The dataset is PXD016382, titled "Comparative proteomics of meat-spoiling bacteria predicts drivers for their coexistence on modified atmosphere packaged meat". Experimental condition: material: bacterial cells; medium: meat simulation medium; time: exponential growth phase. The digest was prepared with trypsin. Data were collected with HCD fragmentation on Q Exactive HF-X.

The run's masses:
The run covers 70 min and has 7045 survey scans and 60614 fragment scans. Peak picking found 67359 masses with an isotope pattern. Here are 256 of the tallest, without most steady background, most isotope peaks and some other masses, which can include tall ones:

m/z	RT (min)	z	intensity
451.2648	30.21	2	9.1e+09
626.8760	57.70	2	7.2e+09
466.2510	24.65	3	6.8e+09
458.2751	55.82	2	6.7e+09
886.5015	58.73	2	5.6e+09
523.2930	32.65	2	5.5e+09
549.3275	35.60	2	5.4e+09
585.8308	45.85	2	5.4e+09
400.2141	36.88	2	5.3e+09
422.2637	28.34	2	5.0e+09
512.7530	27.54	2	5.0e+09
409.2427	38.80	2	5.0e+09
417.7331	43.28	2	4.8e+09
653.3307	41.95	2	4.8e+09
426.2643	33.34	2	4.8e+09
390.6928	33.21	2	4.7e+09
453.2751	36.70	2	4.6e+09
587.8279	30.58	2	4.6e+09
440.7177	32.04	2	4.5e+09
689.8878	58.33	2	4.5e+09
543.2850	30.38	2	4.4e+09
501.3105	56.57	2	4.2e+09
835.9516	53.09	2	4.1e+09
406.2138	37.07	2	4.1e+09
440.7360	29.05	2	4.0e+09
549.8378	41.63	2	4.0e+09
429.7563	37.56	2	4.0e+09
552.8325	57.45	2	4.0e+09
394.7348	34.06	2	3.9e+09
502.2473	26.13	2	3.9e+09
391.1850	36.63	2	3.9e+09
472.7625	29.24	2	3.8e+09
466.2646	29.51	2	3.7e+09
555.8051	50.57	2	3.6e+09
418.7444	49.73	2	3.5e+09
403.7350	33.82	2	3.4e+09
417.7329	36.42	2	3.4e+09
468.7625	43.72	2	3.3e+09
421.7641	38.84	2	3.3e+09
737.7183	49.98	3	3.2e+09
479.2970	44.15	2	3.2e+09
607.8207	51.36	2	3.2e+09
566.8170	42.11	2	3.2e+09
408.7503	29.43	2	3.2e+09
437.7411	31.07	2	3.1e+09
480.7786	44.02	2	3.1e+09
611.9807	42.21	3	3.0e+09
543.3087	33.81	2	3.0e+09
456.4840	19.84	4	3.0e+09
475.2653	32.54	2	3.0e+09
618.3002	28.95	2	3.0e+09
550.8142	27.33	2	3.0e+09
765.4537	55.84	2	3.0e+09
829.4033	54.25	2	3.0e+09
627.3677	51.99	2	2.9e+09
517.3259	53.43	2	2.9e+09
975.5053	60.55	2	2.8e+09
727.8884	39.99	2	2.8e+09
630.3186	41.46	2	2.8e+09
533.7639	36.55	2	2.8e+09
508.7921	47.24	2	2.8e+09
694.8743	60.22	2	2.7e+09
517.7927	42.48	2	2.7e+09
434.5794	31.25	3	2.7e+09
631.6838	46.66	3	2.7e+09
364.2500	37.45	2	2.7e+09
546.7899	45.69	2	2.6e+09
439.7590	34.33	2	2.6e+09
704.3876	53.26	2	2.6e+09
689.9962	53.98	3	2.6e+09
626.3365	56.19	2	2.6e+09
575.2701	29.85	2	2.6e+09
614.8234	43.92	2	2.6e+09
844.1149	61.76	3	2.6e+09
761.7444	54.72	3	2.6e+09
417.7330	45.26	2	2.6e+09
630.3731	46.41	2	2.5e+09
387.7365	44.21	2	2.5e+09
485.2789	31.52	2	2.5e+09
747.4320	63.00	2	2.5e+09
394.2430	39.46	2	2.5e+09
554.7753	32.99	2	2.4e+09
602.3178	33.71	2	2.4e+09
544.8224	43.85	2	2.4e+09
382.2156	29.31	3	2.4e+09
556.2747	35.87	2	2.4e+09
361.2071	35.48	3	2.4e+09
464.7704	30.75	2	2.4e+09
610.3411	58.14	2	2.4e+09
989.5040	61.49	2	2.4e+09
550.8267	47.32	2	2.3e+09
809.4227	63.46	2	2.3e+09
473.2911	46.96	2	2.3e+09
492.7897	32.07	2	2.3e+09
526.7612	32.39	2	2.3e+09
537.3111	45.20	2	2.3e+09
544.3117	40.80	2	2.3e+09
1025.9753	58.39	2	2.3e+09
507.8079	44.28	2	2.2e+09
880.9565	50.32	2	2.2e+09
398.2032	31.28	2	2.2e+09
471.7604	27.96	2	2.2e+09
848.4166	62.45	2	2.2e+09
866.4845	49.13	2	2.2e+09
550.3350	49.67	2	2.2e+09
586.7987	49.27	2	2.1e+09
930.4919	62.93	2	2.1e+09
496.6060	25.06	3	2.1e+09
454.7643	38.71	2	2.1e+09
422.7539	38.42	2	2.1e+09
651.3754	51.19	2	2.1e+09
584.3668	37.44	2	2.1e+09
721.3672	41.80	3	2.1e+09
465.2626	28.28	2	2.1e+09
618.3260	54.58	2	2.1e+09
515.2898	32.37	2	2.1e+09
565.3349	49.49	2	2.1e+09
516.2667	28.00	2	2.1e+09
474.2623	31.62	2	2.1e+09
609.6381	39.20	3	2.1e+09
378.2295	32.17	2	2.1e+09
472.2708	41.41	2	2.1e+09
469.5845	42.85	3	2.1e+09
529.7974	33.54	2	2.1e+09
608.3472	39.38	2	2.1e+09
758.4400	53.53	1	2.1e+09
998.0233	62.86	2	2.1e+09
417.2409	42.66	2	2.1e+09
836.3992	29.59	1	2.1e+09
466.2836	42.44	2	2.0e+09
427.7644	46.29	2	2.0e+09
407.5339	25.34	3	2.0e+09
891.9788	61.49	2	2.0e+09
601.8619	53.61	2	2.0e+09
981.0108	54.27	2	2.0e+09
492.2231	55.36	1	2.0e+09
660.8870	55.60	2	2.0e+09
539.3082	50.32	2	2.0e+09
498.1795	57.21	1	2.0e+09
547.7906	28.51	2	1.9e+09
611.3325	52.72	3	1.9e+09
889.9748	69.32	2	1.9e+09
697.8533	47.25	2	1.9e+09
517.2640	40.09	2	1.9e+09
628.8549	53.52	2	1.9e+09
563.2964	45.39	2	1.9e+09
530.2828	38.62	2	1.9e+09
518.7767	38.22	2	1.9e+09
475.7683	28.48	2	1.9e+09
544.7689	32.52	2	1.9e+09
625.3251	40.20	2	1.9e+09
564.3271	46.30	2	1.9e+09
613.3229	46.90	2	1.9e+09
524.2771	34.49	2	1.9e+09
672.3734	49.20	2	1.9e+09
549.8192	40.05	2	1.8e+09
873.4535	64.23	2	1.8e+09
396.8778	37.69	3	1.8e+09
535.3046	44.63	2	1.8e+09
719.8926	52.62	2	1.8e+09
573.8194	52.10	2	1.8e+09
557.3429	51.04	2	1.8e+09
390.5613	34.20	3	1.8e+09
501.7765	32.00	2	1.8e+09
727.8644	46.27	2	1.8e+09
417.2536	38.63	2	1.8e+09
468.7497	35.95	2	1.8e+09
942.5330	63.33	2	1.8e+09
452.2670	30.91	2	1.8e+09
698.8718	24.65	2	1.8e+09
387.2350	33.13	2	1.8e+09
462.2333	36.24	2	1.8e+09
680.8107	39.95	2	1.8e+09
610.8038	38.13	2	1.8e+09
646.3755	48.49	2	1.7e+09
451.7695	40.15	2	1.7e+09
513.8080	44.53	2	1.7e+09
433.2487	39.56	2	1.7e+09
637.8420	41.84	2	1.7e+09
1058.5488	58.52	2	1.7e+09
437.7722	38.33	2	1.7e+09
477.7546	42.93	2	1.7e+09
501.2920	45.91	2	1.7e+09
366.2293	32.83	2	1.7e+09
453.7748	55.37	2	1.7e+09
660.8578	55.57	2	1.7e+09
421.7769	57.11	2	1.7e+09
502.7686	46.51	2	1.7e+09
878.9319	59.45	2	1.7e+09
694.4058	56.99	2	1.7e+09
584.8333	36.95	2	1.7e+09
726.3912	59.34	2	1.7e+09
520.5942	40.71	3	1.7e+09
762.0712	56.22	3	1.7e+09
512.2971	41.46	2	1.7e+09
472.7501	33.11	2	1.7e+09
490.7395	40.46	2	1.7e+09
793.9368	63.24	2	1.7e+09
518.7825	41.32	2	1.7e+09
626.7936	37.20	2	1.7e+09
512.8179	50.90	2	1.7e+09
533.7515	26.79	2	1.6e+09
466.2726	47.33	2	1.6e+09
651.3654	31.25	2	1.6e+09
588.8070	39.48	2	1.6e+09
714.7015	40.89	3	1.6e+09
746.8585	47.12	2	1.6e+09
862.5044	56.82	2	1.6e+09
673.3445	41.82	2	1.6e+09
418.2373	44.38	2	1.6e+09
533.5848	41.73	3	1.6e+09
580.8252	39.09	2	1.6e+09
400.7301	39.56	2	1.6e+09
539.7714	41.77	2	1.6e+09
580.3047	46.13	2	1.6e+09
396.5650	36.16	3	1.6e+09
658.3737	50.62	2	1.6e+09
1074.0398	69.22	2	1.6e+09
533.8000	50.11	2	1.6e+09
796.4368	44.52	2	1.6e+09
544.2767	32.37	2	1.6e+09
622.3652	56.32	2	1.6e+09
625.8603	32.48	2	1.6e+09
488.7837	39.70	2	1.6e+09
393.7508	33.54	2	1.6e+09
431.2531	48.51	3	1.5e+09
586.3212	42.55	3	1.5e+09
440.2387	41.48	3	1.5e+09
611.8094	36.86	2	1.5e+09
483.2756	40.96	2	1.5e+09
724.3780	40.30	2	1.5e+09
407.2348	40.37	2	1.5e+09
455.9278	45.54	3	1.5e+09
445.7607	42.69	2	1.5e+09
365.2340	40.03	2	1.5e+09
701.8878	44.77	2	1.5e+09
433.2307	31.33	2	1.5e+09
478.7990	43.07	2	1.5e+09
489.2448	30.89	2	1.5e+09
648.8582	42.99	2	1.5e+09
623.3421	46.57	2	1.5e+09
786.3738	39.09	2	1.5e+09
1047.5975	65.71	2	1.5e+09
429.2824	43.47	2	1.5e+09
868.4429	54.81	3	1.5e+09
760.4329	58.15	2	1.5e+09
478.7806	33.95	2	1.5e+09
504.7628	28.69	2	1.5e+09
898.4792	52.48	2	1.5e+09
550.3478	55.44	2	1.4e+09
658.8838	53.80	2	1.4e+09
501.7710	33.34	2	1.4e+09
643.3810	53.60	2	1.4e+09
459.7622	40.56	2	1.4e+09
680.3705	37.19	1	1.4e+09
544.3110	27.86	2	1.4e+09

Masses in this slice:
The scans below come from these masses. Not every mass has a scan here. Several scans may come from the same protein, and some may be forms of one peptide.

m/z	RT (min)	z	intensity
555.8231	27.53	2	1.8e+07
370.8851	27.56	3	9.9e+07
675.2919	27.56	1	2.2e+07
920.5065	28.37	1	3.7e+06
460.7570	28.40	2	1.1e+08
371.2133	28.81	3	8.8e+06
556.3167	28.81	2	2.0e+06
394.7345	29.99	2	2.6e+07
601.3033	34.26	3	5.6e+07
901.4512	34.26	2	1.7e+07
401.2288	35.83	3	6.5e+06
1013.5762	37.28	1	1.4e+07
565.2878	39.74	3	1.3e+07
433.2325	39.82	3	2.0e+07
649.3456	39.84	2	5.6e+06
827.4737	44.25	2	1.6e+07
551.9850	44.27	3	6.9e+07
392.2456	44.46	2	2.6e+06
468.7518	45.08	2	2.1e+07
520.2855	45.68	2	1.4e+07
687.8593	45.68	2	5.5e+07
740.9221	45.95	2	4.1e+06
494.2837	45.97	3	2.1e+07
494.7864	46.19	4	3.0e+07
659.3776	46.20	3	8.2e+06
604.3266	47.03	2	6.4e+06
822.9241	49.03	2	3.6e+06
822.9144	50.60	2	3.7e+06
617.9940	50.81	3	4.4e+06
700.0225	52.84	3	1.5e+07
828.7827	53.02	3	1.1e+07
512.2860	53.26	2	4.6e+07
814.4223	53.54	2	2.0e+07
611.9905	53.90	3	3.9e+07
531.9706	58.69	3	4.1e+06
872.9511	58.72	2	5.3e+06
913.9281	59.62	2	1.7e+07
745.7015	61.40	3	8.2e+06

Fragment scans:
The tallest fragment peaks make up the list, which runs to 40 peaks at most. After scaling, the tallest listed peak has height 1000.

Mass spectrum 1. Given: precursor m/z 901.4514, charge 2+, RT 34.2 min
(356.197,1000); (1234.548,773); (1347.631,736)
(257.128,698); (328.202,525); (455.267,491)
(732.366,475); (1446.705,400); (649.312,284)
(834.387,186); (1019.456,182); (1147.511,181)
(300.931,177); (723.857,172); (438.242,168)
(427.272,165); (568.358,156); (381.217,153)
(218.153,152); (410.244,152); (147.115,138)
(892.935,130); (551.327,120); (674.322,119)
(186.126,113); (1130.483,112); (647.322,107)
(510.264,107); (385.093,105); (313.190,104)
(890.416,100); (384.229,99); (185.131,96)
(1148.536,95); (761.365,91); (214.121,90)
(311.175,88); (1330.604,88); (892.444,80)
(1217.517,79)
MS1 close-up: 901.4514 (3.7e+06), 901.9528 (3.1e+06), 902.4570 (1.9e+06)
Assigned peaks: 147.12 y1+ +K, 218.15 y2+ +A, 381.22 y3+ +Y, 510.26 y4+ +E, 647.32 y5+ +H, 761.37 y6+ +N, 890.42 y7+ +E, 1019.46 y8+ +E, 1147.51 y9+ +Q, 1234.55 y10+ +S, 1347.63 y11+ +L, 674.32 y11++, 1446.71 y12+ +V, 723.86 y12++, 257.13 b3+ +AAN, 356.20 b4+ +V, 455.27 b5+ +V, 1130.48 y9-NH3+, 1217.52 y10-NH3+, 1330.60 y11-NH3+, 438.24 b5-NH3+, 551.33 b6-NH3+, 328.20 a4+, 427.27 a5+, 892.44 parent-H2O++, 892.94 parent-NH3++, 186.13 int. NV-CO, 214.12 int. NV, 313.19 int. NVV, 384.23 int. ANVV
Call: AANVVLSQEENHEYAK
Confidence: 0.99

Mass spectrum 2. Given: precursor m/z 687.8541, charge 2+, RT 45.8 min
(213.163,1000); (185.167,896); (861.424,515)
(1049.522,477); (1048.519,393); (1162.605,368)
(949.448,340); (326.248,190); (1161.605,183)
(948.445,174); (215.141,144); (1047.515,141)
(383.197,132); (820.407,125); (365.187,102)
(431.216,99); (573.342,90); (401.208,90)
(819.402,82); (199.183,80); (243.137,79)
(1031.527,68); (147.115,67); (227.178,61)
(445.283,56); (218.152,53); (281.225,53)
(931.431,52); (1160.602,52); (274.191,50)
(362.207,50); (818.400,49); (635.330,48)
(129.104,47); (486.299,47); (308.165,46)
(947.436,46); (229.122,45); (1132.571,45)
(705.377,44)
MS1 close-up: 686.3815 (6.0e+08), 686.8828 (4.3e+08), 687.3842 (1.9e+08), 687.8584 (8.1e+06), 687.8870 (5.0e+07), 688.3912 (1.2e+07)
Assigned peaks: 147.12 y1+ +K, 362.21 y3+ +SQ, 635.33 y6+ +AMA, 861.42 y8+ +PE, 431.22 y8++, 1031.53 y10+ +GL, 1132.57 y11+ +T, 243.14 b2+ +EL, 401.21 b4+ +TG, 129.10 y1-H2O+, 383.20 b4-H2O+, 215.14 a2+
Call: ELTGLPEAMASQK
Confidence: 0.90

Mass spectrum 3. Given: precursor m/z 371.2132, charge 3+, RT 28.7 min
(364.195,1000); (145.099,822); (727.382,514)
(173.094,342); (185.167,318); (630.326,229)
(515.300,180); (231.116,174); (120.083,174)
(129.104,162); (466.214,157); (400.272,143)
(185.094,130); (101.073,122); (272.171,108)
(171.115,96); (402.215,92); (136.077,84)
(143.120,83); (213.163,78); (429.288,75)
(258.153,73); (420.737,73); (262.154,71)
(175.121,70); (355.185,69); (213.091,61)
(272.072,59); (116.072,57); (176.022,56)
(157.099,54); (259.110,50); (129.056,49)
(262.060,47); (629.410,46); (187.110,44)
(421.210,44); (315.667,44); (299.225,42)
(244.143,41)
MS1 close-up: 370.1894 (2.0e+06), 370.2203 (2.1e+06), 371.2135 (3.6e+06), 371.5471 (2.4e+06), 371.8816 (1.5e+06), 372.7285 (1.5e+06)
Assigned peaks: 175.12 y1+ +R, 400.27 y3+ +KP, 515.30 y4+ +D, 258.15 y4++, 630.33 y5+ +N[Deamidated], 315.67 y5++, 727.38 y6+ +P, 364.20 y6++, 420.74 y7++ +I, 173.09 b2+ +TA, 355.19 y6-H2O++, 145.10 a2+, 143.12 int. AV-CO, 171.12 int. AV, 185.09 int. PN[Deamidated]-CO, 185.17 int. VI-CO, 213.09 int. PN[Deamidated], 213.16 int. VI
Call: TAVIPN[Deamidated]DKPR
Confidence: 0.99

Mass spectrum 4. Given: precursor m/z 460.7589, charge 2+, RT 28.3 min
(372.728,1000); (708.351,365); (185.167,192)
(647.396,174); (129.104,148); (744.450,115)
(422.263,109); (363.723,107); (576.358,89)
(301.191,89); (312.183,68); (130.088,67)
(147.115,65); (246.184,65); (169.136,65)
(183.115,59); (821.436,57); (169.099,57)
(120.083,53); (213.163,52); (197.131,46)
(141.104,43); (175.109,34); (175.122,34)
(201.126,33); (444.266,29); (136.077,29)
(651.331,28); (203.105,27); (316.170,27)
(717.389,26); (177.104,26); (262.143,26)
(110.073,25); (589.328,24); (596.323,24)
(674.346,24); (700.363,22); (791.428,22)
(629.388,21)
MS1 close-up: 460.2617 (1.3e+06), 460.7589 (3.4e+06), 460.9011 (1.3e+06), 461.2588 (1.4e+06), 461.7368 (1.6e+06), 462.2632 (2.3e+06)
Assigned peaks: 175.12 y1+ +R, 651.33 y5+, 708.35 y6+ +G, 821.44 y7+ +L, 213.16 b2+ +VL, 185.17 a2+, 136.08 Y immonium
Call: VLGGQYQR
Confidence: 0.99

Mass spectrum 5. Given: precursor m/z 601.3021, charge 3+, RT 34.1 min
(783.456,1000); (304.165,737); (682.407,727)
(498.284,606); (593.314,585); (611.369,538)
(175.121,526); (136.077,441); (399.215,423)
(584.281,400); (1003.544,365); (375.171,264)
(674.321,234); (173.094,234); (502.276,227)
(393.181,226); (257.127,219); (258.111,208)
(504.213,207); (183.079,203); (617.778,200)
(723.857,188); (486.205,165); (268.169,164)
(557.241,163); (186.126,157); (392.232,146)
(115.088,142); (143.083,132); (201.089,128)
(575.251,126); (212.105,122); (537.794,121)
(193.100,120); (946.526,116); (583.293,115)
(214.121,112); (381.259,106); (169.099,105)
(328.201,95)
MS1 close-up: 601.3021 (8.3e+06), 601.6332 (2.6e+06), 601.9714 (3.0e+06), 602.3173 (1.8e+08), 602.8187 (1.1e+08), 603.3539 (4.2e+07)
The same neutral mass as scan 1, at another charge and at about the same time. Shared peaks include that scan's b3+, y11++ and y12++.
Assigned peaks: 617.78 y10++, 674.32 y11++ +L, 723.86 y12++ +V, 143.08 b2+ +AA, 257.13 b3+ +N, 115.09 a2+, 136.08 Y immonium
Call: AANVVLSQEENHEYAK
Confidence: 0.90

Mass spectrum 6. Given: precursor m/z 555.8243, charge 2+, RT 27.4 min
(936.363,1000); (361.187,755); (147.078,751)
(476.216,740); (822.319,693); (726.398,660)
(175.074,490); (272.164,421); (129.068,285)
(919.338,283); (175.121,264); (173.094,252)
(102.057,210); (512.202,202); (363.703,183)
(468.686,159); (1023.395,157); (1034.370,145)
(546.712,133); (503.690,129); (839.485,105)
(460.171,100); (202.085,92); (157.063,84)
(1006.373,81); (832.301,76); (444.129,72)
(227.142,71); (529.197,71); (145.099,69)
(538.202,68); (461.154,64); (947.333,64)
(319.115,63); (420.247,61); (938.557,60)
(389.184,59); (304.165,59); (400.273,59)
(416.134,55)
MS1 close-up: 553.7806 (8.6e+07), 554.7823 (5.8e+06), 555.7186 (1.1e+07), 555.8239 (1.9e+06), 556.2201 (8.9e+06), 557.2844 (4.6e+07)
Against scan 3, the neutral mass is about 0.98 Da lighter. Recurring here: scan 3's b2+, y1+ and y3+. Shifted by that mass, divided by the ion's charge: that scan's y6+ to 726.40, y6++ to 363.70, y7++ to 420.25.
Assigned peaks: 175.12 y1+ +R, 400.27 y3+ +KP, 726.40 y6+ +PND, 363.70 y6++, 839.49 y7+ +I, 420.25 y7++, 938.56 y8+ +V, 173.09 b2+ +TA, 272.16 b3+ +V, 145.10 a2+
Call: TAVIPNDKPR
Confidence: 0.99

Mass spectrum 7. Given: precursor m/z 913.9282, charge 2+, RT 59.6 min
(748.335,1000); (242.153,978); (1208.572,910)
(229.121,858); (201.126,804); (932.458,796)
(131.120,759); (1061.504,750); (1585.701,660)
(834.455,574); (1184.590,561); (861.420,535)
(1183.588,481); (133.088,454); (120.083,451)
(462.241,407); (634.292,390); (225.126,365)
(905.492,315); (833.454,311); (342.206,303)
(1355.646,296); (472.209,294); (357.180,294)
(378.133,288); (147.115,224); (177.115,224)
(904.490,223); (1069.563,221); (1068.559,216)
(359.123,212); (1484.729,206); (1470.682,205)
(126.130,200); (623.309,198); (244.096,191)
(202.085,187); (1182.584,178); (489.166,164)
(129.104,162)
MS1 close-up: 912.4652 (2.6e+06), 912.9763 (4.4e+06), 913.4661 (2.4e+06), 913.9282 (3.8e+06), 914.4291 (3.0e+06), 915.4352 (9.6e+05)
Assigned peaks: 147.12 y1+ +K, 462.24 y3+ +WE, 634.29 y5+ +GD, 748.34 y6+ +N, 861.42 y7+ +I, 932.46 y8+ +A, 1061.50 y9+ +E, 1208.57 y10+ +F, 1355.65 y11+ +F, 1470.68 y12+ +D, 1585.70 y13+ +D, 242.15 b2+ +LQ, 357.18 b3+ +D, 472.21 b4+ +D, 129.10 y1-H2O+, 225.13 b2-NH3+, 244.10 int. QD, 359.12 int. QDD, 378.13 int. DDF, 120.08 F immonium
Call: LQDDFFEAINGDWEK
Confidence: 0.99
Likely interfering peptide: DILSNVDYAPIEAEFK (2+, m/z 912.48): 229.12 b2+, 342.21 b3+, 623.31 y5+, 833.45 y7+, 904.49 y8+, 1182.58 y10+

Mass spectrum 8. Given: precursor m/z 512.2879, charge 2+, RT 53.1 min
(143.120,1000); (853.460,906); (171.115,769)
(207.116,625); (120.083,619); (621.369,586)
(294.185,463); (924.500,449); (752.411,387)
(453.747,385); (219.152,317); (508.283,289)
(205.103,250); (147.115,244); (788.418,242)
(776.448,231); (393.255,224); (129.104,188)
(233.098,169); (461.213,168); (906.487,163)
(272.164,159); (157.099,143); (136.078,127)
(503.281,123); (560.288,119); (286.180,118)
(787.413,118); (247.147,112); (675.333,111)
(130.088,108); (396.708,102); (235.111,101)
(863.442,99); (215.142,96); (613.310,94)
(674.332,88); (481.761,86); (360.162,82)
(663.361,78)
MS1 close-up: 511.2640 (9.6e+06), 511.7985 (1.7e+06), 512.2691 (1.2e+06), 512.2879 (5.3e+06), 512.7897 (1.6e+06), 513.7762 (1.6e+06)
Assigned peaks: 147.12 y1+ +K, 294.19 y2+ +F, 393.26 y3+ +V, 508.28 y4+ +D, 621.37 y5+ +I, 752.41 y6+ +M, 853.46 y7+ +T, 924.50 y8+ +A, 171.12 b2+ +VA, 272.16 b3+ +T, 129.10 y1-H2O+, 130.09 y1-NH3+, 906.49 y8-H2O+, 453.75 y8-H2O++, 613.31 b6-H2O+, 143.12 a2+, 503.28 parent-H2O++, 205.10 int. TM-CO, 219.15 int. VF-CO, 233.10 int. TM, 247.15 int. VF, 360.16 int. MID, 461.21 int. TMID, 120.08 F immonium
Call: VATMIDVFK
Confidence: 0.99

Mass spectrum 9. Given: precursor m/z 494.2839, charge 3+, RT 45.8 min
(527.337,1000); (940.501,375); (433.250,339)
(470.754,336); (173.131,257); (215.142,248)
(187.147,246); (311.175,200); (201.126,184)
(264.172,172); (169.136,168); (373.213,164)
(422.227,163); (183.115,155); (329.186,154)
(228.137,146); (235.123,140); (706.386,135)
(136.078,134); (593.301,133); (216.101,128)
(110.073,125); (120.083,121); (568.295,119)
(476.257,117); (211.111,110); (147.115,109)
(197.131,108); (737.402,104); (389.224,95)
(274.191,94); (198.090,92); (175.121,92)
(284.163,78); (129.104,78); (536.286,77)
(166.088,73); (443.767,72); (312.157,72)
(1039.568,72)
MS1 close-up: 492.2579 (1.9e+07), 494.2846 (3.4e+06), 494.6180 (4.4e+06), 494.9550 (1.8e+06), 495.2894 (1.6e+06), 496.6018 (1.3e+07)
Assigned peaks: 147.12 y1+ +K, 373.21 y3+ +PE, 593.30 y5+ +GY, 706.39 y6+ +I, 422.23 y7++ +H, 940.50 y8+ +P, 470.75 y8++, 1039.57 y9+ +V, 228.14 b2+ +LN, 329.19 b3+ +T, 129.10 y1-H2O+, 211.11 b2-NH3+, 311.18 b3-H2O+, 312.16 b3-NH3+, 568.30 int. PHIGY, 110.07 H immonium, 136.08 Y immonium
Call: LNTIVPHIGYPEK
Confidence: 0.99

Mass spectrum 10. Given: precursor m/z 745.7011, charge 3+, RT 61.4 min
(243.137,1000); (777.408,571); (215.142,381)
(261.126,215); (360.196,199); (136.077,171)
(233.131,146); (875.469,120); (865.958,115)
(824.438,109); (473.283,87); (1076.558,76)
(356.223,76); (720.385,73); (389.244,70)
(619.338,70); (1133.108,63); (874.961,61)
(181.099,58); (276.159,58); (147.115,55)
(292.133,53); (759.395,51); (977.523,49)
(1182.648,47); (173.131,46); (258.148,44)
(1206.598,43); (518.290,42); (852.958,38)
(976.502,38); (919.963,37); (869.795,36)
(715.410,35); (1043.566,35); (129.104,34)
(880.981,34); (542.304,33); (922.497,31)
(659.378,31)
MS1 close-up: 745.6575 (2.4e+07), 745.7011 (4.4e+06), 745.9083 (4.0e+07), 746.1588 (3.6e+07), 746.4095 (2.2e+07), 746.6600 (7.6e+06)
Assigned peaks: 147.12 y1+ +K, 276.16 y2+ +E, 389.24 y3+ +L, 518.29 y4+ +E, 292.13 b2+ +YQ, 129.10 y1-H2O+, 258.15 y2-H2O+, 919.96 y16-H2O++, 136.08 Y immonium
Call: YQSYTSFADFASHIVELEK
Confidence: 0.90

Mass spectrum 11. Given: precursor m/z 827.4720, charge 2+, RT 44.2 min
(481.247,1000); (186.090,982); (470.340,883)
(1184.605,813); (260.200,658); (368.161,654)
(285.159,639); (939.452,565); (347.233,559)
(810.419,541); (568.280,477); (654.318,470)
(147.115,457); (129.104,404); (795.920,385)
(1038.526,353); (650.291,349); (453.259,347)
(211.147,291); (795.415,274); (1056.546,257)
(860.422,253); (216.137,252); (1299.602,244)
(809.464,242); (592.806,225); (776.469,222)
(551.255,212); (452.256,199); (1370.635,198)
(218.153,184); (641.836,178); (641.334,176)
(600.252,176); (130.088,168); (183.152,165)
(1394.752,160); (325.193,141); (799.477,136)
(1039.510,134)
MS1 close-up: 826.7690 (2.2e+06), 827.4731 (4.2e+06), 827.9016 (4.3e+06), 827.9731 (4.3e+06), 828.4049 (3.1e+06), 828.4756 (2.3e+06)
Assigned peaks: 147.12 y1+ +K, 260.20 y2+ +I, 470.34 y4+ +PL, 860.42 b8+, 1056.55 b10+ +PV, 1184.61 b11+ +Q, 592.81 b11++, 641.33 b12++ +P, 1394.75 b13+ +L, 129.10 y1-H2O+, 130.09 y1-NH3+, 1038.53 b10-H2O+, 1039.51 b10-NH3+, 325.19 int. PVQ, 641.84 b12++ iso1
Call: TRDELGTSPVQPLIK
Confidence: 0.90

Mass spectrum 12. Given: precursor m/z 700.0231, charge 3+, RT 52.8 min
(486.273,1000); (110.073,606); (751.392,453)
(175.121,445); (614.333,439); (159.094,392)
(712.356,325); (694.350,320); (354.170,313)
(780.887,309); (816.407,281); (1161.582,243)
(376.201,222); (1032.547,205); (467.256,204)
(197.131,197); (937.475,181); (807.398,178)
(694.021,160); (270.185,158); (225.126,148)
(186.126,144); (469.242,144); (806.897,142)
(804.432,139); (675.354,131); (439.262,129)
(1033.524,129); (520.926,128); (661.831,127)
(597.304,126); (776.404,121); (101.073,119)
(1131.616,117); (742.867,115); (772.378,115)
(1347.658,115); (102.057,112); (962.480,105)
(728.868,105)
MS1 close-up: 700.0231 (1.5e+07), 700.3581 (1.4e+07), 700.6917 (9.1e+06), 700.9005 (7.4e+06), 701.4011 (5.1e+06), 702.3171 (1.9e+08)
Assigned peaks: 175.12 y1+ +R, 486.27 y4+ +PVD, 614.33 y5+ +Q, 751.39 y6+ +H, 376.20 y6++, 937.48 y7+ +W, 469.24 y7++, 661.83 y10++ +WAQ, 712.36 y11++ +T, 780.89 y12++ +H, 816.41 y13++ +A, 225.13 b2+ +[Gln->pyro-Glu]-QI, 354.17 b3+ +E, 467.26 b4+ +I, 675.35 b6+ +AH, 776.40 b7+ +T, 962.48 b8+ +W, 1033.52 b9+ +A, 1161.58 b10+ +Q, 1347.66 b11+ +W, 742.87 b12++ +H, 806.90 b13++ +Q, 597.30 y5-NH3+, 772.38 y12-NH3++, 807.40 y13-H2O++, 197.13 a2+, 439.26 a4+, 694.02 parent-H2O+++, 694.35 parent-NH3+++, 101.07 Q immonium, 102.06 E immonium, 110.07 H immonium, 159.09 W immonium
Call: [Gln->pyro-Glu]-QIEIAHTWAQWHQPVDR
Confidence: 0.99

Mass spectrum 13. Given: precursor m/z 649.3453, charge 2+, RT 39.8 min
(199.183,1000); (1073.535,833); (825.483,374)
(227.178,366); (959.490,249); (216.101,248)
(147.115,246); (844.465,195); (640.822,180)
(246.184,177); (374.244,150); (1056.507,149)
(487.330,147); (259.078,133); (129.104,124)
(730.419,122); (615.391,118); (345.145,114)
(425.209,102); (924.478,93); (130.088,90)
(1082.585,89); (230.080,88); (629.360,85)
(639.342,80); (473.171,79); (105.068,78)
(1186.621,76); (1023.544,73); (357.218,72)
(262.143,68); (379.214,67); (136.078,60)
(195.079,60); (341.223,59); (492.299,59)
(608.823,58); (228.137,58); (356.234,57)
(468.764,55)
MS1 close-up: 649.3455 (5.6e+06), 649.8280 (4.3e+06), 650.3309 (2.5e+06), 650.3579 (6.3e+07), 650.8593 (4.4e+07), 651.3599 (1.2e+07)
Assigned peaks: 379.21 y3+ +FGR, 492.30 y4+ +I, 629.36 y5+ +H, 825.48 y7+ +PV, 1082.59 y9+ +EQ, 216.10 b2+ +SQ, 345.15 b3+ +E, 468.76 y8-NH3++
Call: SQEQPVHIFGR
Confidence: 0.99
Likely interfering peptide: QM[Oxidation]VDAVTIYDK (2+, m/z 649.82): 147.12 y1+, 262.14 y2+, 425.21 y3+, 639.34 y5+, 924.48 y8+, 1023.54 y9+

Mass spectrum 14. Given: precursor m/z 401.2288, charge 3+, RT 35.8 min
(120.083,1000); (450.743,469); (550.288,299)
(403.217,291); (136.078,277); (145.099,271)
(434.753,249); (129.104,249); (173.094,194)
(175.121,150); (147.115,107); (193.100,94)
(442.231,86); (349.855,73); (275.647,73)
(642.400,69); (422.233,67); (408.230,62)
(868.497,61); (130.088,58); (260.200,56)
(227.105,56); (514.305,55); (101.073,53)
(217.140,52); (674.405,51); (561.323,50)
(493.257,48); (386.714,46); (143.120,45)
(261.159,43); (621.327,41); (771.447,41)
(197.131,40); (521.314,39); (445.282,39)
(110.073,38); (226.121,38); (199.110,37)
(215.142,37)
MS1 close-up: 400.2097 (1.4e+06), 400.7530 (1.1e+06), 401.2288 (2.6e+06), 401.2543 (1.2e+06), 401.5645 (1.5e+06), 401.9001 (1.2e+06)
Assigned peaks: 175.12 y1+ +R, 514.31 y4+ +LPE, 642.40 y5+ +K, 771.45 y6+ +E, 868.50 y7+ +P, 434.75 y7++, 143.12 a2+, 136.08 Y immonium
Call: IGYPEKLPER
Confidence: 0.99

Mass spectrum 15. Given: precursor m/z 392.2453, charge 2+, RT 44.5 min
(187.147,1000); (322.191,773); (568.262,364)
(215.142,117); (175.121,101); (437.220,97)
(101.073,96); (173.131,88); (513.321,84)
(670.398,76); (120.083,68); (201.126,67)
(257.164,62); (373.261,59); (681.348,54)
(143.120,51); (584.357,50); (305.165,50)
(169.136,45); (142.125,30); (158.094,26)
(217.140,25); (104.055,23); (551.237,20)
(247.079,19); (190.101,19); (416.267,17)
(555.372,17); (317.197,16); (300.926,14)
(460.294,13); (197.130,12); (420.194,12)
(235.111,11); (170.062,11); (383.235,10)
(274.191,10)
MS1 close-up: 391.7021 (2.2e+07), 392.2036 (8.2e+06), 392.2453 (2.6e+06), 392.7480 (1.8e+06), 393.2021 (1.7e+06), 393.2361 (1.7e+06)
Assigned peaks: 175.12 y1+ +R, 274.19 y2+ +V, 373.26 y3+ +V, 670.40 y6+ +SN[Ammonia-loss]L, 201.13 b2+ +LS, 158.09 y1-NH3+, 257.16 y2-NH3+, 173.13 a2+, 383.24 parent-H2O++
Call: LSN[Ammonia-loss]LVVR
Confidence: 0.40

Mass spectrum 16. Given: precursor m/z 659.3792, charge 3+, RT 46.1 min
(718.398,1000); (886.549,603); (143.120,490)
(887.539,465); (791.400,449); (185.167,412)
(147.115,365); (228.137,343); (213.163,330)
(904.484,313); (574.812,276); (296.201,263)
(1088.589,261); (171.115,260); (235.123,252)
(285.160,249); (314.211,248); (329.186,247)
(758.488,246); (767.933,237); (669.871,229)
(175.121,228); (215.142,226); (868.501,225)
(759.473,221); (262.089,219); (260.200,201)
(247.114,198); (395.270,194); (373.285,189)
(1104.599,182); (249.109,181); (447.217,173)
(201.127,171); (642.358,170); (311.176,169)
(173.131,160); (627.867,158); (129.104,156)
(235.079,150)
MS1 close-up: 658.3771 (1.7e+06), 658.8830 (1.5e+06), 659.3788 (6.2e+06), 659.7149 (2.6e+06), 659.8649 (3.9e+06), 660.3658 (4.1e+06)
Relative to scan 9, this peptide measures about 495.29 Da heavier. The peaks in common include that scan's b2+ and b3+. Shifted by that mass, divided by the ion's charge: that scan's y3+ to 868.50 (y7+ here), y5+ to 1088.59 (y9+ here), y7++ to 669.87 (y11++ here), y8++ to 718.40 (y12++ here).
Assigned peaks: 175.12 y1+ +R, 868.50 y7+, 1088.59 y9+ +GY, 669.87 y11++ +HI, 718.40 y12++ +P, 767.93 y13++ +V, 228.14 b2+ +LN, 329.19 b3+ +T, 311.18 b3-H2O+, 296.20 int. TIV-H2O, 314.21 int. TIV
Call: LNTIVPHIGYPEKLPER
Confidence: 0.99

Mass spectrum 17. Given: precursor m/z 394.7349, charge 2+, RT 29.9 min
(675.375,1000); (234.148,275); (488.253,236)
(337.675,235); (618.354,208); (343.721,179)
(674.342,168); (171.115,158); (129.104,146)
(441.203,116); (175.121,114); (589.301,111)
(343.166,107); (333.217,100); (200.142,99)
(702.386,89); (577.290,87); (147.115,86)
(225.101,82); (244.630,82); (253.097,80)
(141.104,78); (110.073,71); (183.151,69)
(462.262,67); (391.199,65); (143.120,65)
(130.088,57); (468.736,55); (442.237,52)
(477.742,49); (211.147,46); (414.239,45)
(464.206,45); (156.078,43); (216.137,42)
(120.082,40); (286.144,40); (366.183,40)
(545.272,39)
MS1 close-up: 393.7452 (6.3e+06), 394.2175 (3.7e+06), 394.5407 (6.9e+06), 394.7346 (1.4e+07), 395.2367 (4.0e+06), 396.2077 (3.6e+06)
Assigned peaks: 147.12 y1+ +K, 234.15 y2+ +S, 333.22 y3+ +V, 462.26 y4+ +E, 618.35 y6+ +GV, 675.38 y7+ +G, 171.12 b2+ +IG, 129.10 y1-H2O+, 130.09 y1-NH3+, 216.14 y2-H2O+, 143.12 a2+, 200.14 a3+, 286.14 int. GVE, 343.17 int. GGVE
Call: IGGVEVSK
Confidence: 0.99

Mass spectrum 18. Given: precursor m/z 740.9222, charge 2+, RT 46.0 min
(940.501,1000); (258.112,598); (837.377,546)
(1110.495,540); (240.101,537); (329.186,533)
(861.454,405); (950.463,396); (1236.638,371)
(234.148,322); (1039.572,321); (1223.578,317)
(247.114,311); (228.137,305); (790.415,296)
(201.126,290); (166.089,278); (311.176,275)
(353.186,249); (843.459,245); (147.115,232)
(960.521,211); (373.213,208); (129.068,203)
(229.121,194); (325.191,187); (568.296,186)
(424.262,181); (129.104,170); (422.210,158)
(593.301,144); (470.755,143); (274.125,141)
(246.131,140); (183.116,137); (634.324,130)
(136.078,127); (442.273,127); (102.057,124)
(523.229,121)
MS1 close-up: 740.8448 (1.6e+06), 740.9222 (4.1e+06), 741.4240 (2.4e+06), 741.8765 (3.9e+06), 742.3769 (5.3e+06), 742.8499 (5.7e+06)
Same neutral mass as scan 9, in a different charge state and at about the same time. Recurring here: scan 9's b2+, b3+, y1+, y3+, y5+, y8+, y8++ and y9+.
Assigned peaks: 147.12 y1+ +K, 373.21 y3+ +PE, 593.30 y5+ +GY, 940.50 y8+ +PHI, 470.76 y8++, 1039.57 y9+ +V, 228.14 b2+ +LN, 329.19 b3+ +T, 442.27 b4+ +I, 129.10 y1-H2O+, 311.18 b3-H2O+, 424.26 b4-H2O+, 568.30 int. PHIGY, 102.06 E immonium, 136.08 Y immonium
Call: LNTIVPHIGYPEK
Confidence: 0.99
Likely interfering peptide: VM[Oxidation]FEVAGVSEATAR (2+, m/z 741.88): 247.11 b2+, 523.23 b4+, 634.32 y6+, 790.42 y8+, 861.45 y9+, 960.52 y10+, 1236.64 y12+

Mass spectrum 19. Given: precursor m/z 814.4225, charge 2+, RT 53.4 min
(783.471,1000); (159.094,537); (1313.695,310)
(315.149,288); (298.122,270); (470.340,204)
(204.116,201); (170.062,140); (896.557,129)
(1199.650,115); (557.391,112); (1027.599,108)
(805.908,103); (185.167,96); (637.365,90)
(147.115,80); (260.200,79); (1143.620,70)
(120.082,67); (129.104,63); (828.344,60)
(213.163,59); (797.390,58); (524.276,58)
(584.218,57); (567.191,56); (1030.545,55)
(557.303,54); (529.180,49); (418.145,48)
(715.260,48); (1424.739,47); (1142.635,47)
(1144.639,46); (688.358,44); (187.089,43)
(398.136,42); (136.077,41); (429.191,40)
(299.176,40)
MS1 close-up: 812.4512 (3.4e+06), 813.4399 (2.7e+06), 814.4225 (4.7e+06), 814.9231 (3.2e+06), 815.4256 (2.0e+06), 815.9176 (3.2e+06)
Assigned peaks: 147.12 y1+ +K, 260.20 y2+ +L, 470.34 y4+ +PI, 783.47 y7+ +PES, 896.56 y8+ +I, 1027.60 y9+ +M, 1142.64 y10+ +D, 1199.65 y11+ +G, 1313.70 y12+ +N, 315.15 b2+ +WQ, 429.19 b3+ +N, 129.10 y1-H2O+, 1424.74 y13-NH3+, 298.12 b2-NH3+, 584.22 b5-NH3+, 715.26 b6-NH3+, 828.34 b7-NH3+, 805.91 parent-NH3++, 418.15 int. NGDM, 524.28 int. PESPI, 637.37 int. PESPIL, 159.09 W immonium
Call: WQNGDMIPESPILK
Confidence: 0.99

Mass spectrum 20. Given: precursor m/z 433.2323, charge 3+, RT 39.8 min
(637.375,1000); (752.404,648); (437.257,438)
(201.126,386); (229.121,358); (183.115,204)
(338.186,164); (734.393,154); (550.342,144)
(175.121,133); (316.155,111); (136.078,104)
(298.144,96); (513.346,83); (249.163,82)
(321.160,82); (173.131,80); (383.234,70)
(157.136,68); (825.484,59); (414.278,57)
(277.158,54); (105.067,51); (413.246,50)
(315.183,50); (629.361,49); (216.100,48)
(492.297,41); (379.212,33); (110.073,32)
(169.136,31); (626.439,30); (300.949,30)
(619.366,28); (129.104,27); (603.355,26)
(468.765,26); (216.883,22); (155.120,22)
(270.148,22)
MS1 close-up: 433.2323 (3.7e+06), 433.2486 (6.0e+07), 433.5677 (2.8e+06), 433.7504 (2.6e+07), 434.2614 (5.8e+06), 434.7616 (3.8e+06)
Same neutral mass as scan 13, at another charge and at about the same time. Shared peaks include that scan's b2+, y3+, y4+, y5+ and y7+.
Assigned peaks: 175.12 y1+ +R, 379.21 y3+ +FG, 492.30 y4+ +I, 629.36 y5+ +H, 315.18 y5++, 825.48 y7+ +PV, 413.25 y7++, 216.10 b2+ +SQ, 468.77 y8-NH3++, 110.07 H immonium
Call: SQEQPVHIFGR
Confidence: 0.90
Likely interfering peptide: LDSLVYR (2+, m/z 433.25): 229.12 b2+, 316.16 b3+, 338.19 y2+, 437.26 y3+, 550.34 y4+, 637.38 y5+, 752.40 y6+

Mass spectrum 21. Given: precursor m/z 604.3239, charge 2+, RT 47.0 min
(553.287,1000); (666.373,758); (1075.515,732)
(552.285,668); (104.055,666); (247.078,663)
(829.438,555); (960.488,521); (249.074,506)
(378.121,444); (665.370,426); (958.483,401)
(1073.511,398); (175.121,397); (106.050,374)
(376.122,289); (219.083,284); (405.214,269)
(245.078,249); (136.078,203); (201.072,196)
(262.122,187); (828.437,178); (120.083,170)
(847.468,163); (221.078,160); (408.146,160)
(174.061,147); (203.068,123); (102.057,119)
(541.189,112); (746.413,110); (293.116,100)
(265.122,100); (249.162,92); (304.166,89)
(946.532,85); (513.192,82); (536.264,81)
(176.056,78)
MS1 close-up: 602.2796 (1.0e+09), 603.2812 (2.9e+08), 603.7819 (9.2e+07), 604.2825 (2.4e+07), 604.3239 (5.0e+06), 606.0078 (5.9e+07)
Assigned peaks: 175.12 y1+ +R, 746.41 y6+, 847.47 y7+ +T, 946.53 y8+ +V, 262.12 b2+ +FN, 102.06 E immonium, 120.08 F immonium
Call: FNVTLETEVR
Confidence: 0.90

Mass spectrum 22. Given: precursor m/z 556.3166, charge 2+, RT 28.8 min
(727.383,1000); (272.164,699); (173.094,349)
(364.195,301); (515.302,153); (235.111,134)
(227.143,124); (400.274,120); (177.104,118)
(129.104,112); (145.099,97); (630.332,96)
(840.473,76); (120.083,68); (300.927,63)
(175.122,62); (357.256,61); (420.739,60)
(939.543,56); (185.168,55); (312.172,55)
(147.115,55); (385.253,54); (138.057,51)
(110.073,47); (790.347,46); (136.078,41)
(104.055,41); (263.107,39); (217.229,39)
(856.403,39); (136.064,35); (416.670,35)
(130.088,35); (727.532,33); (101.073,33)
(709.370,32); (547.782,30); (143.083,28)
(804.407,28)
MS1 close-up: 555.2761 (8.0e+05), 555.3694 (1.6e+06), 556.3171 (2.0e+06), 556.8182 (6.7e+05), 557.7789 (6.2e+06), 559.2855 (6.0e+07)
Same neutral mass as scan 3, at another charge and at about the same time. Recurring here: scan 3's b2+, y1+, y3+, y4+, y5+, y6+, y6++ and y7++.
Assigned peaks: 175.12 y1+ +R, 400.27 y3+ +KP, 515.30 y4+ +D, 630.33 y5+ +N[Deamidated], 727.38 y6+ +P, 364.20 y6++, 840.47 y7+ +I, 420.74 y7++, 939.54 y8+ +V, 173.09 b2+ +TA, 272.16 b3+ +V, 385.25 b4+ +I, 709.37 y6-H2O+, 145.10 a2+, 357.26 a4+
Call: TAVIPN[Deamidated]DKPR
Confidence: 0.99

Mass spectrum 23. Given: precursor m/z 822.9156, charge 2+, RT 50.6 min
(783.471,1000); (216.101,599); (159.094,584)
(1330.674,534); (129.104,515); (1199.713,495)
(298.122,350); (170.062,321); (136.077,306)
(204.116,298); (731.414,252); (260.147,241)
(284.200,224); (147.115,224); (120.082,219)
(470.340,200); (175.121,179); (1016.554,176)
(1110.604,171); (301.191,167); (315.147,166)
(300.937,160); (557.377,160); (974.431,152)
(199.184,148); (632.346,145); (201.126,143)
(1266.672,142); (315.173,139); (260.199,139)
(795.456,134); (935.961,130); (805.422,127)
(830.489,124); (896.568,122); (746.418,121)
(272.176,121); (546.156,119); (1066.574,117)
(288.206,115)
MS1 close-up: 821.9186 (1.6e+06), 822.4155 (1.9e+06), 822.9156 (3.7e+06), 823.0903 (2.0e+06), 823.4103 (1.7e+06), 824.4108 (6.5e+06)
Compared with scan 19, the neutral mass is about 16.99 Da heavier. Recurring here: that scan's b2+, y1+, y2+, y4+ and y7+. Moved by the same mass: that scan's y12+ to 1330.67.
Assigned peaks: 147.12 y1+ +K, 260.20 y2+ +L, 470.34 y4+ +PI, 557.38 y5+ +S, 783.47 y7+ +PE, 1330.67 y12+, 315.15 b2+ +WQ, 129.10 y1-H2O+, 1266.67 y12-CH4SO+, 298.12 b2-NH3+, 159.09 W immonium
Call: WQN[Deamidated]GDM[Oxidation]IPESPILK
Confidence: 0.85

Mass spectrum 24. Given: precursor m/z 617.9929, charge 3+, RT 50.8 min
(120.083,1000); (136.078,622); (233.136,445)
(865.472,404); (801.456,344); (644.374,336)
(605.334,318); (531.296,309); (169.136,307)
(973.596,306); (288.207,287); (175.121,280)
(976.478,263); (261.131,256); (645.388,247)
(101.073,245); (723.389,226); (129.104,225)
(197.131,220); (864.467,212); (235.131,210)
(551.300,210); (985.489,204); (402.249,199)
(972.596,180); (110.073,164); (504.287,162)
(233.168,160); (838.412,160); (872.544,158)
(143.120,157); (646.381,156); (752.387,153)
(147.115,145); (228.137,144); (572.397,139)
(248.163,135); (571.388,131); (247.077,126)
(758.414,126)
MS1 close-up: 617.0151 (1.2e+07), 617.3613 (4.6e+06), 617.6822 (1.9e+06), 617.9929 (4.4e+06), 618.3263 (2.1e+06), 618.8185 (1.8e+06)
Assigned peaks: 175.12 y1+ +R, 551.30 y4+ +TQF, 723.39 y6+ +TA, 838.41 y7+ +D, 985.49 y8+ +F, 752.39 b7+, 865.47 b8+ +L, 101.07 Q immonium, 110.07 H immonium, 120.08 F immonium
Call: IVHPGM[Oxidation]TLFDTATQFR at M+2
Confidence: 0.70
Close rivals: IVHP[Oxidation]GMTLFDTATQFR at M+2 0.15
The doubt is over which residue is modified.

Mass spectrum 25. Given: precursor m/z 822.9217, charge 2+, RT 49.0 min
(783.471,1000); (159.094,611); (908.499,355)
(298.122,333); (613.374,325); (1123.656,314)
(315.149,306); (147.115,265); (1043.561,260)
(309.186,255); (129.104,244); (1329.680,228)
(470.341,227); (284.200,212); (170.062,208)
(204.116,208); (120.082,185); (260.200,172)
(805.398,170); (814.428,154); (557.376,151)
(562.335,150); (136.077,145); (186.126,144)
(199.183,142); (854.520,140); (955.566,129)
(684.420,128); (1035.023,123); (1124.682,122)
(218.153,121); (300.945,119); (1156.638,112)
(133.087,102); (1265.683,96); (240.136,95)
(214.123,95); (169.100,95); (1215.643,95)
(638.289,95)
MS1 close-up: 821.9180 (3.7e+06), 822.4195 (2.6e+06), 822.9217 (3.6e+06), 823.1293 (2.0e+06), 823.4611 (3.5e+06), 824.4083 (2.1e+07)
Assigned peaks: 147.12 y1+ +K, 260.20 y2+ +L, 470.34 y4+ +PI, 557.38 y5+ +S, 783.47 y7+ +PE, 1215.64 y11+, 1329.68 y12+ +N, 315.15 b2+ +WQ, 129.10 y1-H2O+, 1265.68 y12-CH4SO+, 298.12 b2-NH3+, 159.09 W immonium
Call: WQNGDM[Oxidation]IPESPILK at M+1
Confidence: 0.99

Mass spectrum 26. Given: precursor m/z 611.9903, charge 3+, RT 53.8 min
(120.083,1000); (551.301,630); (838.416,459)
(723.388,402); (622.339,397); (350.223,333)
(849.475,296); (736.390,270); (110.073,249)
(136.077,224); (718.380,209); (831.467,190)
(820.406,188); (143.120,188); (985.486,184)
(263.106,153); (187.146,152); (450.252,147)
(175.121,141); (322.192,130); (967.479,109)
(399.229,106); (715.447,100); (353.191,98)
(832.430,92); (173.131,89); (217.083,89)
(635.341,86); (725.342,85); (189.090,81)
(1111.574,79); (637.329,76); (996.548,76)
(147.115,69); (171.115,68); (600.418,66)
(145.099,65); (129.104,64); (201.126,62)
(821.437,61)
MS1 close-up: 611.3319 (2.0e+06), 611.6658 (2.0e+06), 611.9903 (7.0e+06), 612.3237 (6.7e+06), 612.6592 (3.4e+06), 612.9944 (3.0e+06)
Assigned peaks: 175.12 y1+ +R, 322.19 y2+ +F, 450.25 y3+ +Q, 551.30 y4+ +T, 622.34 y5+ +A, 723.39 y6+ +T, 838.42 y7+ +D, 985.49 y8+ +F, 350.22 b3+ +IVH, 635.34 b6+ +PGM, 736.39 b7+ +T, 849.48 b8+ +L, 996.55 b9+ +F, 1111.57 b10+ +D, 353.19 y6-H2O++, 820.41 y7-H2O+, 967.48 y8-H2O+, 718.38 b7-H2O+, 831.47 b8-H2O+, 189.09 int. DT-CO, 217.08 int. DT, 263.11 int. FD, 110.07 H immonium, 120.08 F immonium
Call: IVHPGMTLFDTATQFR
Confidence: 0.99

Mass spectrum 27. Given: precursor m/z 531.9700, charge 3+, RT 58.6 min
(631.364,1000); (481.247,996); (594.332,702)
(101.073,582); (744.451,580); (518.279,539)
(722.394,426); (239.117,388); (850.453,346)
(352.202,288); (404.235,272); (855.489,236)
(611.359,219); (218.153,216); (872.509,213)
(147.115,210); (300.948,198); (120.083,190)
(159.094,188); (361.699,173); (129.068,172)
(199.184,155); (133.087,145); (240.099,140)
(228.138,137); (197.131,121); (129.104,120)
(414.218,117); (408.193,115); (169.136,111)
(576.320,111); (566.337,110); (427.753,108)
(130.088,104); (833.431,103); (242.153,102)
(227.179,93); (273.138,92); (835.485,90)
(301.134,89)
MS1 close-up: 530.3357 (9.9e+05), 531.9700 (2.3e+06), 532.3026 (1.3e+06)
Assigned peaks: 147.12 y1+ +K, 218.15 y2+ +A, 404.24 y3+ +W, 518.28 y4+ +N, 631.36 y5+ +L, 744.45 y6+ +L, 872.51 y7+ +Q, 239.12 b2+ +TH, 352.20 b3+ +L, 481.25 b4+ +E, 594.33 b5+ +L, 722.39 b6+ +Q, 361.70 b6++, 850.45 b7+ +Q, 129.10 y1-H2O+, 130.09 y1-NH3+, 855.49 y7-NH3+, 576.32 b5-H2O+, 833.43 b7-NH3+, 566.34 a5+, 199.18 int. LL-CO, 227.18 int. LL, 228.14 int. LN, 242.15 int. LQ, 273.14 int. NW-CO, 301.13 int. NW, 414.22 int. LNW, 101.07 Q immonium, 159.09 W immonium
Call: THLELQQLLNWAK
Confidence: 0.99

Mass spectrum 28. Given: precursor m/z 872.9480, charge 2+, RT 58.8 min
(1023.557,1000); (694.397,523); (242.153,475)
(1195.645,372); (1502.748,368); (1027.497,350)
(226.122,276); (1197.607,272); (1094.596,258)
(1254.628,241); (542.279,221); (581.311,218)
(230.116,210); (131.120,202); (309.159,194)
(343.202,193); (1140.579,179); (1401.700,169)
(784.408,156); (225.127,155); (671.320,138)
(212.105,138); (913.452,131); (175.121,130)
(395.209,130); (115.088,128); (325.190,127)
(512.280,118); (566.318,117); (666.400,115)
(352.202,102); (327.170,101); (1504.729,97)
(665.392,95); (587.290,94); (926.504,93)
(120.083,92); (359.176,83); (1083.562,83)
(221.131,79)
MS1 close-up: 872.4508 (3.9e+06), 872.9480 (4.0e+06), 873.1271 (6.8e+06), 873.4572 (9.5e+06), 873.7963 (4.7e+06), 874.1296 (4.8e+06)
Assigned peaks: 175.12 y1+ +R, 395.21 y3+ +GY, 542.28 y4+ +F, 671.32 y5+ +E, 784.41 y6+ +L, 913.45 y7+ +E, 1027.50 y8+ +N, 1140.58 y9+ +L, 1254.63 y10+ +N, 1401.70 y11+ +F, 1502.75 y12+ +T, 242.15 b2+ +IQ, 343.20 b3+ +T, 225.13 b2-NH3+, 325.19 b3-H2O+, 587.29 b5-NH3+, 212.11 int. QT-H2O, 230.12 int. QT, 120.08 F immonium
Call: IQTFNLNELEFGYR at M+1
Confidence: 0.99

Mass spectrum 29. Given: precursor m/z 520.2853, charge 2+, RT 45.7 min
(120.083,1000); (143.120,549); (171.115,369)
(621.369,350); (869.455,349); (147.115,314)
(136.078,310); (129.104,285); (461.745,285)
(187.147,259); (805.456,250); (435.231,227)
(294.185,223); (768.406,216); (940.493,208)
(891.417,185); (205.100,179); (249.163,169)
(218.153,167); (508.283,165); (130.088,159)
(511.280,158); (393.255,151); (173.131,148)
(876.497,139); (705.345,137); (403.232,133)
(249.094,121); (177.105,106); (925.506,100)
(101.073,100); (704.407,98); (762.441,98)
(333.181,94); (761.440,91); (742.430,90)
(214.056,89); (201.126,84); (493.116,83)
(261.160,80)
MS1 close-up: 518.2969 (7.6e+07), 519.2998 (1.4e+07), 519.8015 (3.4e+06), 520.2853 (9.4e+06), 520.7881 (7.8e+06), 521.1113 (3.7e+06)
Compared with scan 8, the neutral mass is about 15.99 Da heavier. Recurring here: that scan's b2+, y1+, y2+, y3+, y4+ and y5+. Shifted by that mass: scan 8's y6+ to 768.41, y7+ to 869.46, y8+ to 940.49.
Assigned peaks: 147.12 y1+ +K, 294.19 y2+ +F, 393.26 y3+ +V, 508.28 y4+ +D, 621.37 y5+ +I, 768.41 y6+ +M[Oxidation], 869.46 y7+ +T, 435.23 y7++, 940.49 y8+ +A, 171.12 b2+ +VA, 129.10 y1-H2O+, 130.09 y1-NH3+, 704.41 y6-CH4SO+, 805.46 y7-CH4SO+, 403.23 y7-CH4SO++, 876.50 y8-CH4SO+, 461.75 y8-H2O++, 143.12 a2+, 511.28 parent-H2O++, 249.09 int. TM[Oxidation], 120.08 F immonium
Call: VATM[Oxidation]IDVFK
Confidence: 0.99

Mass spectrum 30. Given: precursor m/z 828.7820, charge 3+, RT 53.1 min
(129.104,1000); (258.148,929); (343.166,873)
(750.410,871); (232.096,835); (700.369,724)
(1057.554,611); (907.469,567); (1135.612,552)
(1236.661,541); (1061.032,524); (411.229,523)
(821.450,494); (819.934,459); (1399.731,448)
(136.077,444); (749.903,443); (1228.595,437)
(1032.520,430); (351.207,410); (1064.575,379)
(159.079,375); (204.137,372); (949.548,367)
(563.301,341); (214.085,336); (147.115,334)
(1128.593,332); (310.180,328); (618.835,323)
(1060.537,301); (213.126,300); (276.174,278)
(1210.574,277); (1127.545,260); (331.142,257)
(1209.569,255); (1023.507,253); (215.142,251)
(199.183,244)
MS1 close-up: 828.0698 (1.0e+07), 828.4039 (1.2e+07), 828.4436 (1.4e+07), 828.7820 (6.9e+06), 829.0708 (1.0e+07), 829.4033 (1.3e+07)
Assigned peaks: 147.12 y1+ +K, 204.14 y2+ +G, 1057.55 y10+, 1128.59 y11+ +A, 343.17 b3+ +LND, 129.10 y1-H2O+, 136.08 Y immonium
Call: LNDITILENQSLAPYAHTQVGGK at M+2
Confidence: 0.30
Close rivals: LNDITILEN[Deamidated]QSLAPYAHTQVGGK at M+1 0.20; LNDITILENQ[Deamidated]SLAPYAHTQVGGK at M+1 0.05
The 1 Da shift has two readings: isotope or deamidation.

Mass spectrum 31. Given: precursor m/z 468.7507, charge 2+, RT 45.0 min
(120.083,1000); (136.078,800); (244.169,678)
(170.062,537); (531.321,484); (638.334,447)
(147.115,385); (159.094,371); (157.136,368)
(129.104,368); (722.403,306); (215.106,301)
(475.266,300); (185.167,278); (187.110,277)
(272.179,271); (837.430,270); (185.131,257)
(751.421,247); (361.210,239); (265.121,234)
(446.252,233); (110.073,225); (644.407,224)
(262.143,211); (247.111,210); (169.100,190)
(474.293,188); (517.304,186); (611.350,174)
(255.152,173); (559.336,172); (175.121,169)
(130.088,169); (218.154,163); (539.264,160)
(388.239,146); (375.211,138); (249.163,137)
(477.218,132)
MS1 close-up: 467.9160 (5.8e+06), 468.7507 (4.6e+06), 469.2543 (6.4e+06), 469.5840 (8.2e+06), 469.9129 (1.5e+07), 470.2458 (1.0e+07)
Assigned peaks: 147.12 y1+ +K, 244.17 y2+ +P, 375.21 y3+ +M, 446.25 y4+ +A, 559.34 y5+ +L, 722.40 y6+ +Y, 837.43 y7+ +D, 215.11 b2+ +VD, 129.10 y1-H2O+, 130.09 y1-NH3+, 187.11 a2+, 136.08 Y immonium
Call: VDYLAMPK
Confidence: 0.90

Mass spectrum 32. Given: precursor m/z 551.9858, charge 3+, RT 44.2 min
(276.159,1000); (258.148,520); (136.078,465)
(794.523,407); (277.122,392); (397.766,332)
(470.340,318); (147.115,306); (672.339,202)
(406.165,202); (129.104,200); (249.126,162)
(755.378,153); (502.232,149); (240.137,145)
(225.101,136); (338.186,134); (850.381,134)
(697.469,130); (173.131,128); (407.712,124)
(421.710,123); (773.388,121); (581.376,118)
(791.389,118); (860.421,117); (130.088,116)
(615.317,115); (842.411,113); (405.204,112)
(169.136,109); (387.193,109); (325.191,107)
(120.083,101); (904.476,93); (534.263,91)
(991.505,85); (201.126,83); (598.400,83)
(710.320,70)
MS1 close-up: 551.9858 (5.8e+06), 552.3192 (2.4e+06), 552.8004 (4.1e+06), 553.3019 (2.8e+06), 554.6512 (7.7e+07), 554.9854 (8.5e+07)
Same neutral mass as scan 11, in a different charge state and at about the same time. Shared peaks include scan 11's b8+, y1+ and y4+.
Assigned peaks: 147.12 y1+ +K, 470.34 y4+ +PLI, 598.40 y5+ +Q, 697.47 y6+ +V, 794.52 y7+ +P, 397.77 y7++, 502.23 b4+, 615.32 b5+ +L, 672.34 b6+ +G, 773.39 b7+ +T, 387.19 b7++, 860.42 b8+ +S, 129.10 y1-H2O+, 130.09 y1-NH3+, 581.38 y5-NH3+, 755.38 b7-H2O+, 842.41 b8-H2O+, 421.71 b8-H2O++, 325.19 int. PVQ
Call: TRDELGTSPVQPLIK
Confidence: 0.99

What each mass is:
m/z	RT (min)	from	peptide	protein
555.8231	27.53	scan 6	TAVIPNDKPR	Endopeptidase (A0A9Q3SXC2)
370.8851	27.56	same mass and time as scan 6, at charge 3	TAVIPNDKPR	Endopeptidase (A0A9Q3SXC2)
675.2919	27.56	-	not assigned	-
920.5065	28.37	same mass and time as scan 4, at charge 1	VLGGQYQR	Endopeptidase (A0A9Q3SXC2)
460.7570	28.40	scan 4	VLGGQYQR	Endopeptidase (A0A9Q3SXC2)
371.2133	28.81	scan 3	TAVIPN[Deamidated]DKPR	Endopeptidase (A0A9Q3SXC2)
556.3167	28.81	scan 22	TAVIPN[Deamidated]DKPR	Endopeptidase (A0A9Q3SXC2)
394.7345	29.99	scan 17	IGGVEVSK	murB
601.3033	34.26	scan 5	AANVVLSQEENHEYAK	Endopeptidase (A0A9Q3SXC2)
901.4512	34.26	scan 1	AANVVLSQEENHEYAK	Endopeptidase (A0A9Q3SXC2)
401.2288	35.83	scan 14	IGYPEKLPER	Endopeptidase (A0A9Q3SXC2)
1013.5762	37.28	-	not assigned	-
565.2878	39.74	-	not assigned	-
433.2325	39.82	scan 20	SQEQPVHIFGR	murB
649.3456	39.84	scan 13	SQEQPVHIFGR	murB
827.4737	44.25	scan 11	TRDELGTSPVQPLIK	Endopeptidase (A0A9Q3SXC2)
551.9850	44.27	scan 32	TRDELGTSPVQPLIK	Endopeptidase (A0A9Q3SXC2)
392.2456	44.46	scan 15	LSN[Ammonia-loss]LVVR (only a guess)	murB, if the peptide is right
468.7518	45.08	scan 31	VDYLAMPK	murB
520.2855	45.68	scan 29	VATM[Oxidation]IDVFK	Endopeptidase (A0A9Q3SXC2)
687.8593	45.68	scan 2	ELTGLPEAMASQK	a variant or close relative of Endopeptidase (A0A9Q3SXC2)
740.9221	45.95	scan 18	LNTIVPHIGYPEK	Endopeptidase (A0A9Q3SXC2)
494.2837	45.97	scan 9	LNTIVPHIGYPEK	Endopeptidase (A0A9Q3SXC2)
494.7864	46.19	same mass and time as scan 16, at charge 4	LNTIVPHIGYPEKLPER	Endopeptidase (A0A9Q3SXC2)
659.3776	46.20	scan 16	LNTIVPHIGYPEKLPER	Endopeptidase (A0A9Q3SXC2)
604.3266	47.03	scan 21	FNVTLETEVR	murB
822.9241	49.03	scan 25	WQNGDM[Oxidation]IPESPILK at M+1	Endopeptidase (A0A9Q3SXC2)
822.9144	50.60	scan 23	WQN[Deamidated]GDM[Oxidation]IPESPILK	Endopeptidase (A0A9Q3SXC2)
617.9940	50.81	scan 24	IVHPGM[Oxidation]TLFDTATQFR at M+2 (site uncertain)	Endopeptidase (A0A9Q3SXC2)
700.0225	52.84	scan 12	[Gln->pyro-Glu]-QIEIAHTWAQWHQPVDR	Endopeptidase (A0A9Q3SXC2)
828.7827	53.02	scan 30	LNDITILENQSLAPYAHTQVGGK at M+2 (only a guess)	murB, if the peptide is right
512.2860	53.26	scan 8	VATMIDVFK	Endopeptidase (A0A9Q3SXC2)
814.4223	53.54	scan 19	WQNGDMIPESPILK	Endopeptidase (A0A9Q3SXC2)
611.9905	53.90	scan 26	IVHPGMTLFDTATQFR	Endopeptidase (A0A9Q3SXC2)
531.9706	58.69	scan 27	THLELQQLLNWAK	murB
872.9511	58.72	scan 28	IQTFNLNELEFGYR at M+1	murB
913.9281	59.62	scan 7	LQDDFFEAINGDWEK	Endopeptidase (A0A9Q3SXC2)
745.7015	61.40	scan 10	YQSYTSFADFASHIVELEK	Endopeptidase (A0A9Q3SXC2)

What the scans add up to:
- Scans 1, 2, 3, 4, 5, 6, 7, 8, 9, 10, 11, 12, 14, 16, 18, 19, 22, 23, 24, 25, 26, 29 and 32: 14 peptides of Endopeptidase (C122C_1633, A0A9Q3SXC2) or of its close relatives.
- Scans 13, 17, 20, 21, 27, 28 and 31: 6 peptides of UDP-N-acetylenolpyruvoylglucosamine reductase (murB, A0A9Q3XTQ2). These scans cover residues 26-57, 152-165, 239-246 and 278-287 of its 292 residues. Scans 15 and 30 may belong here too.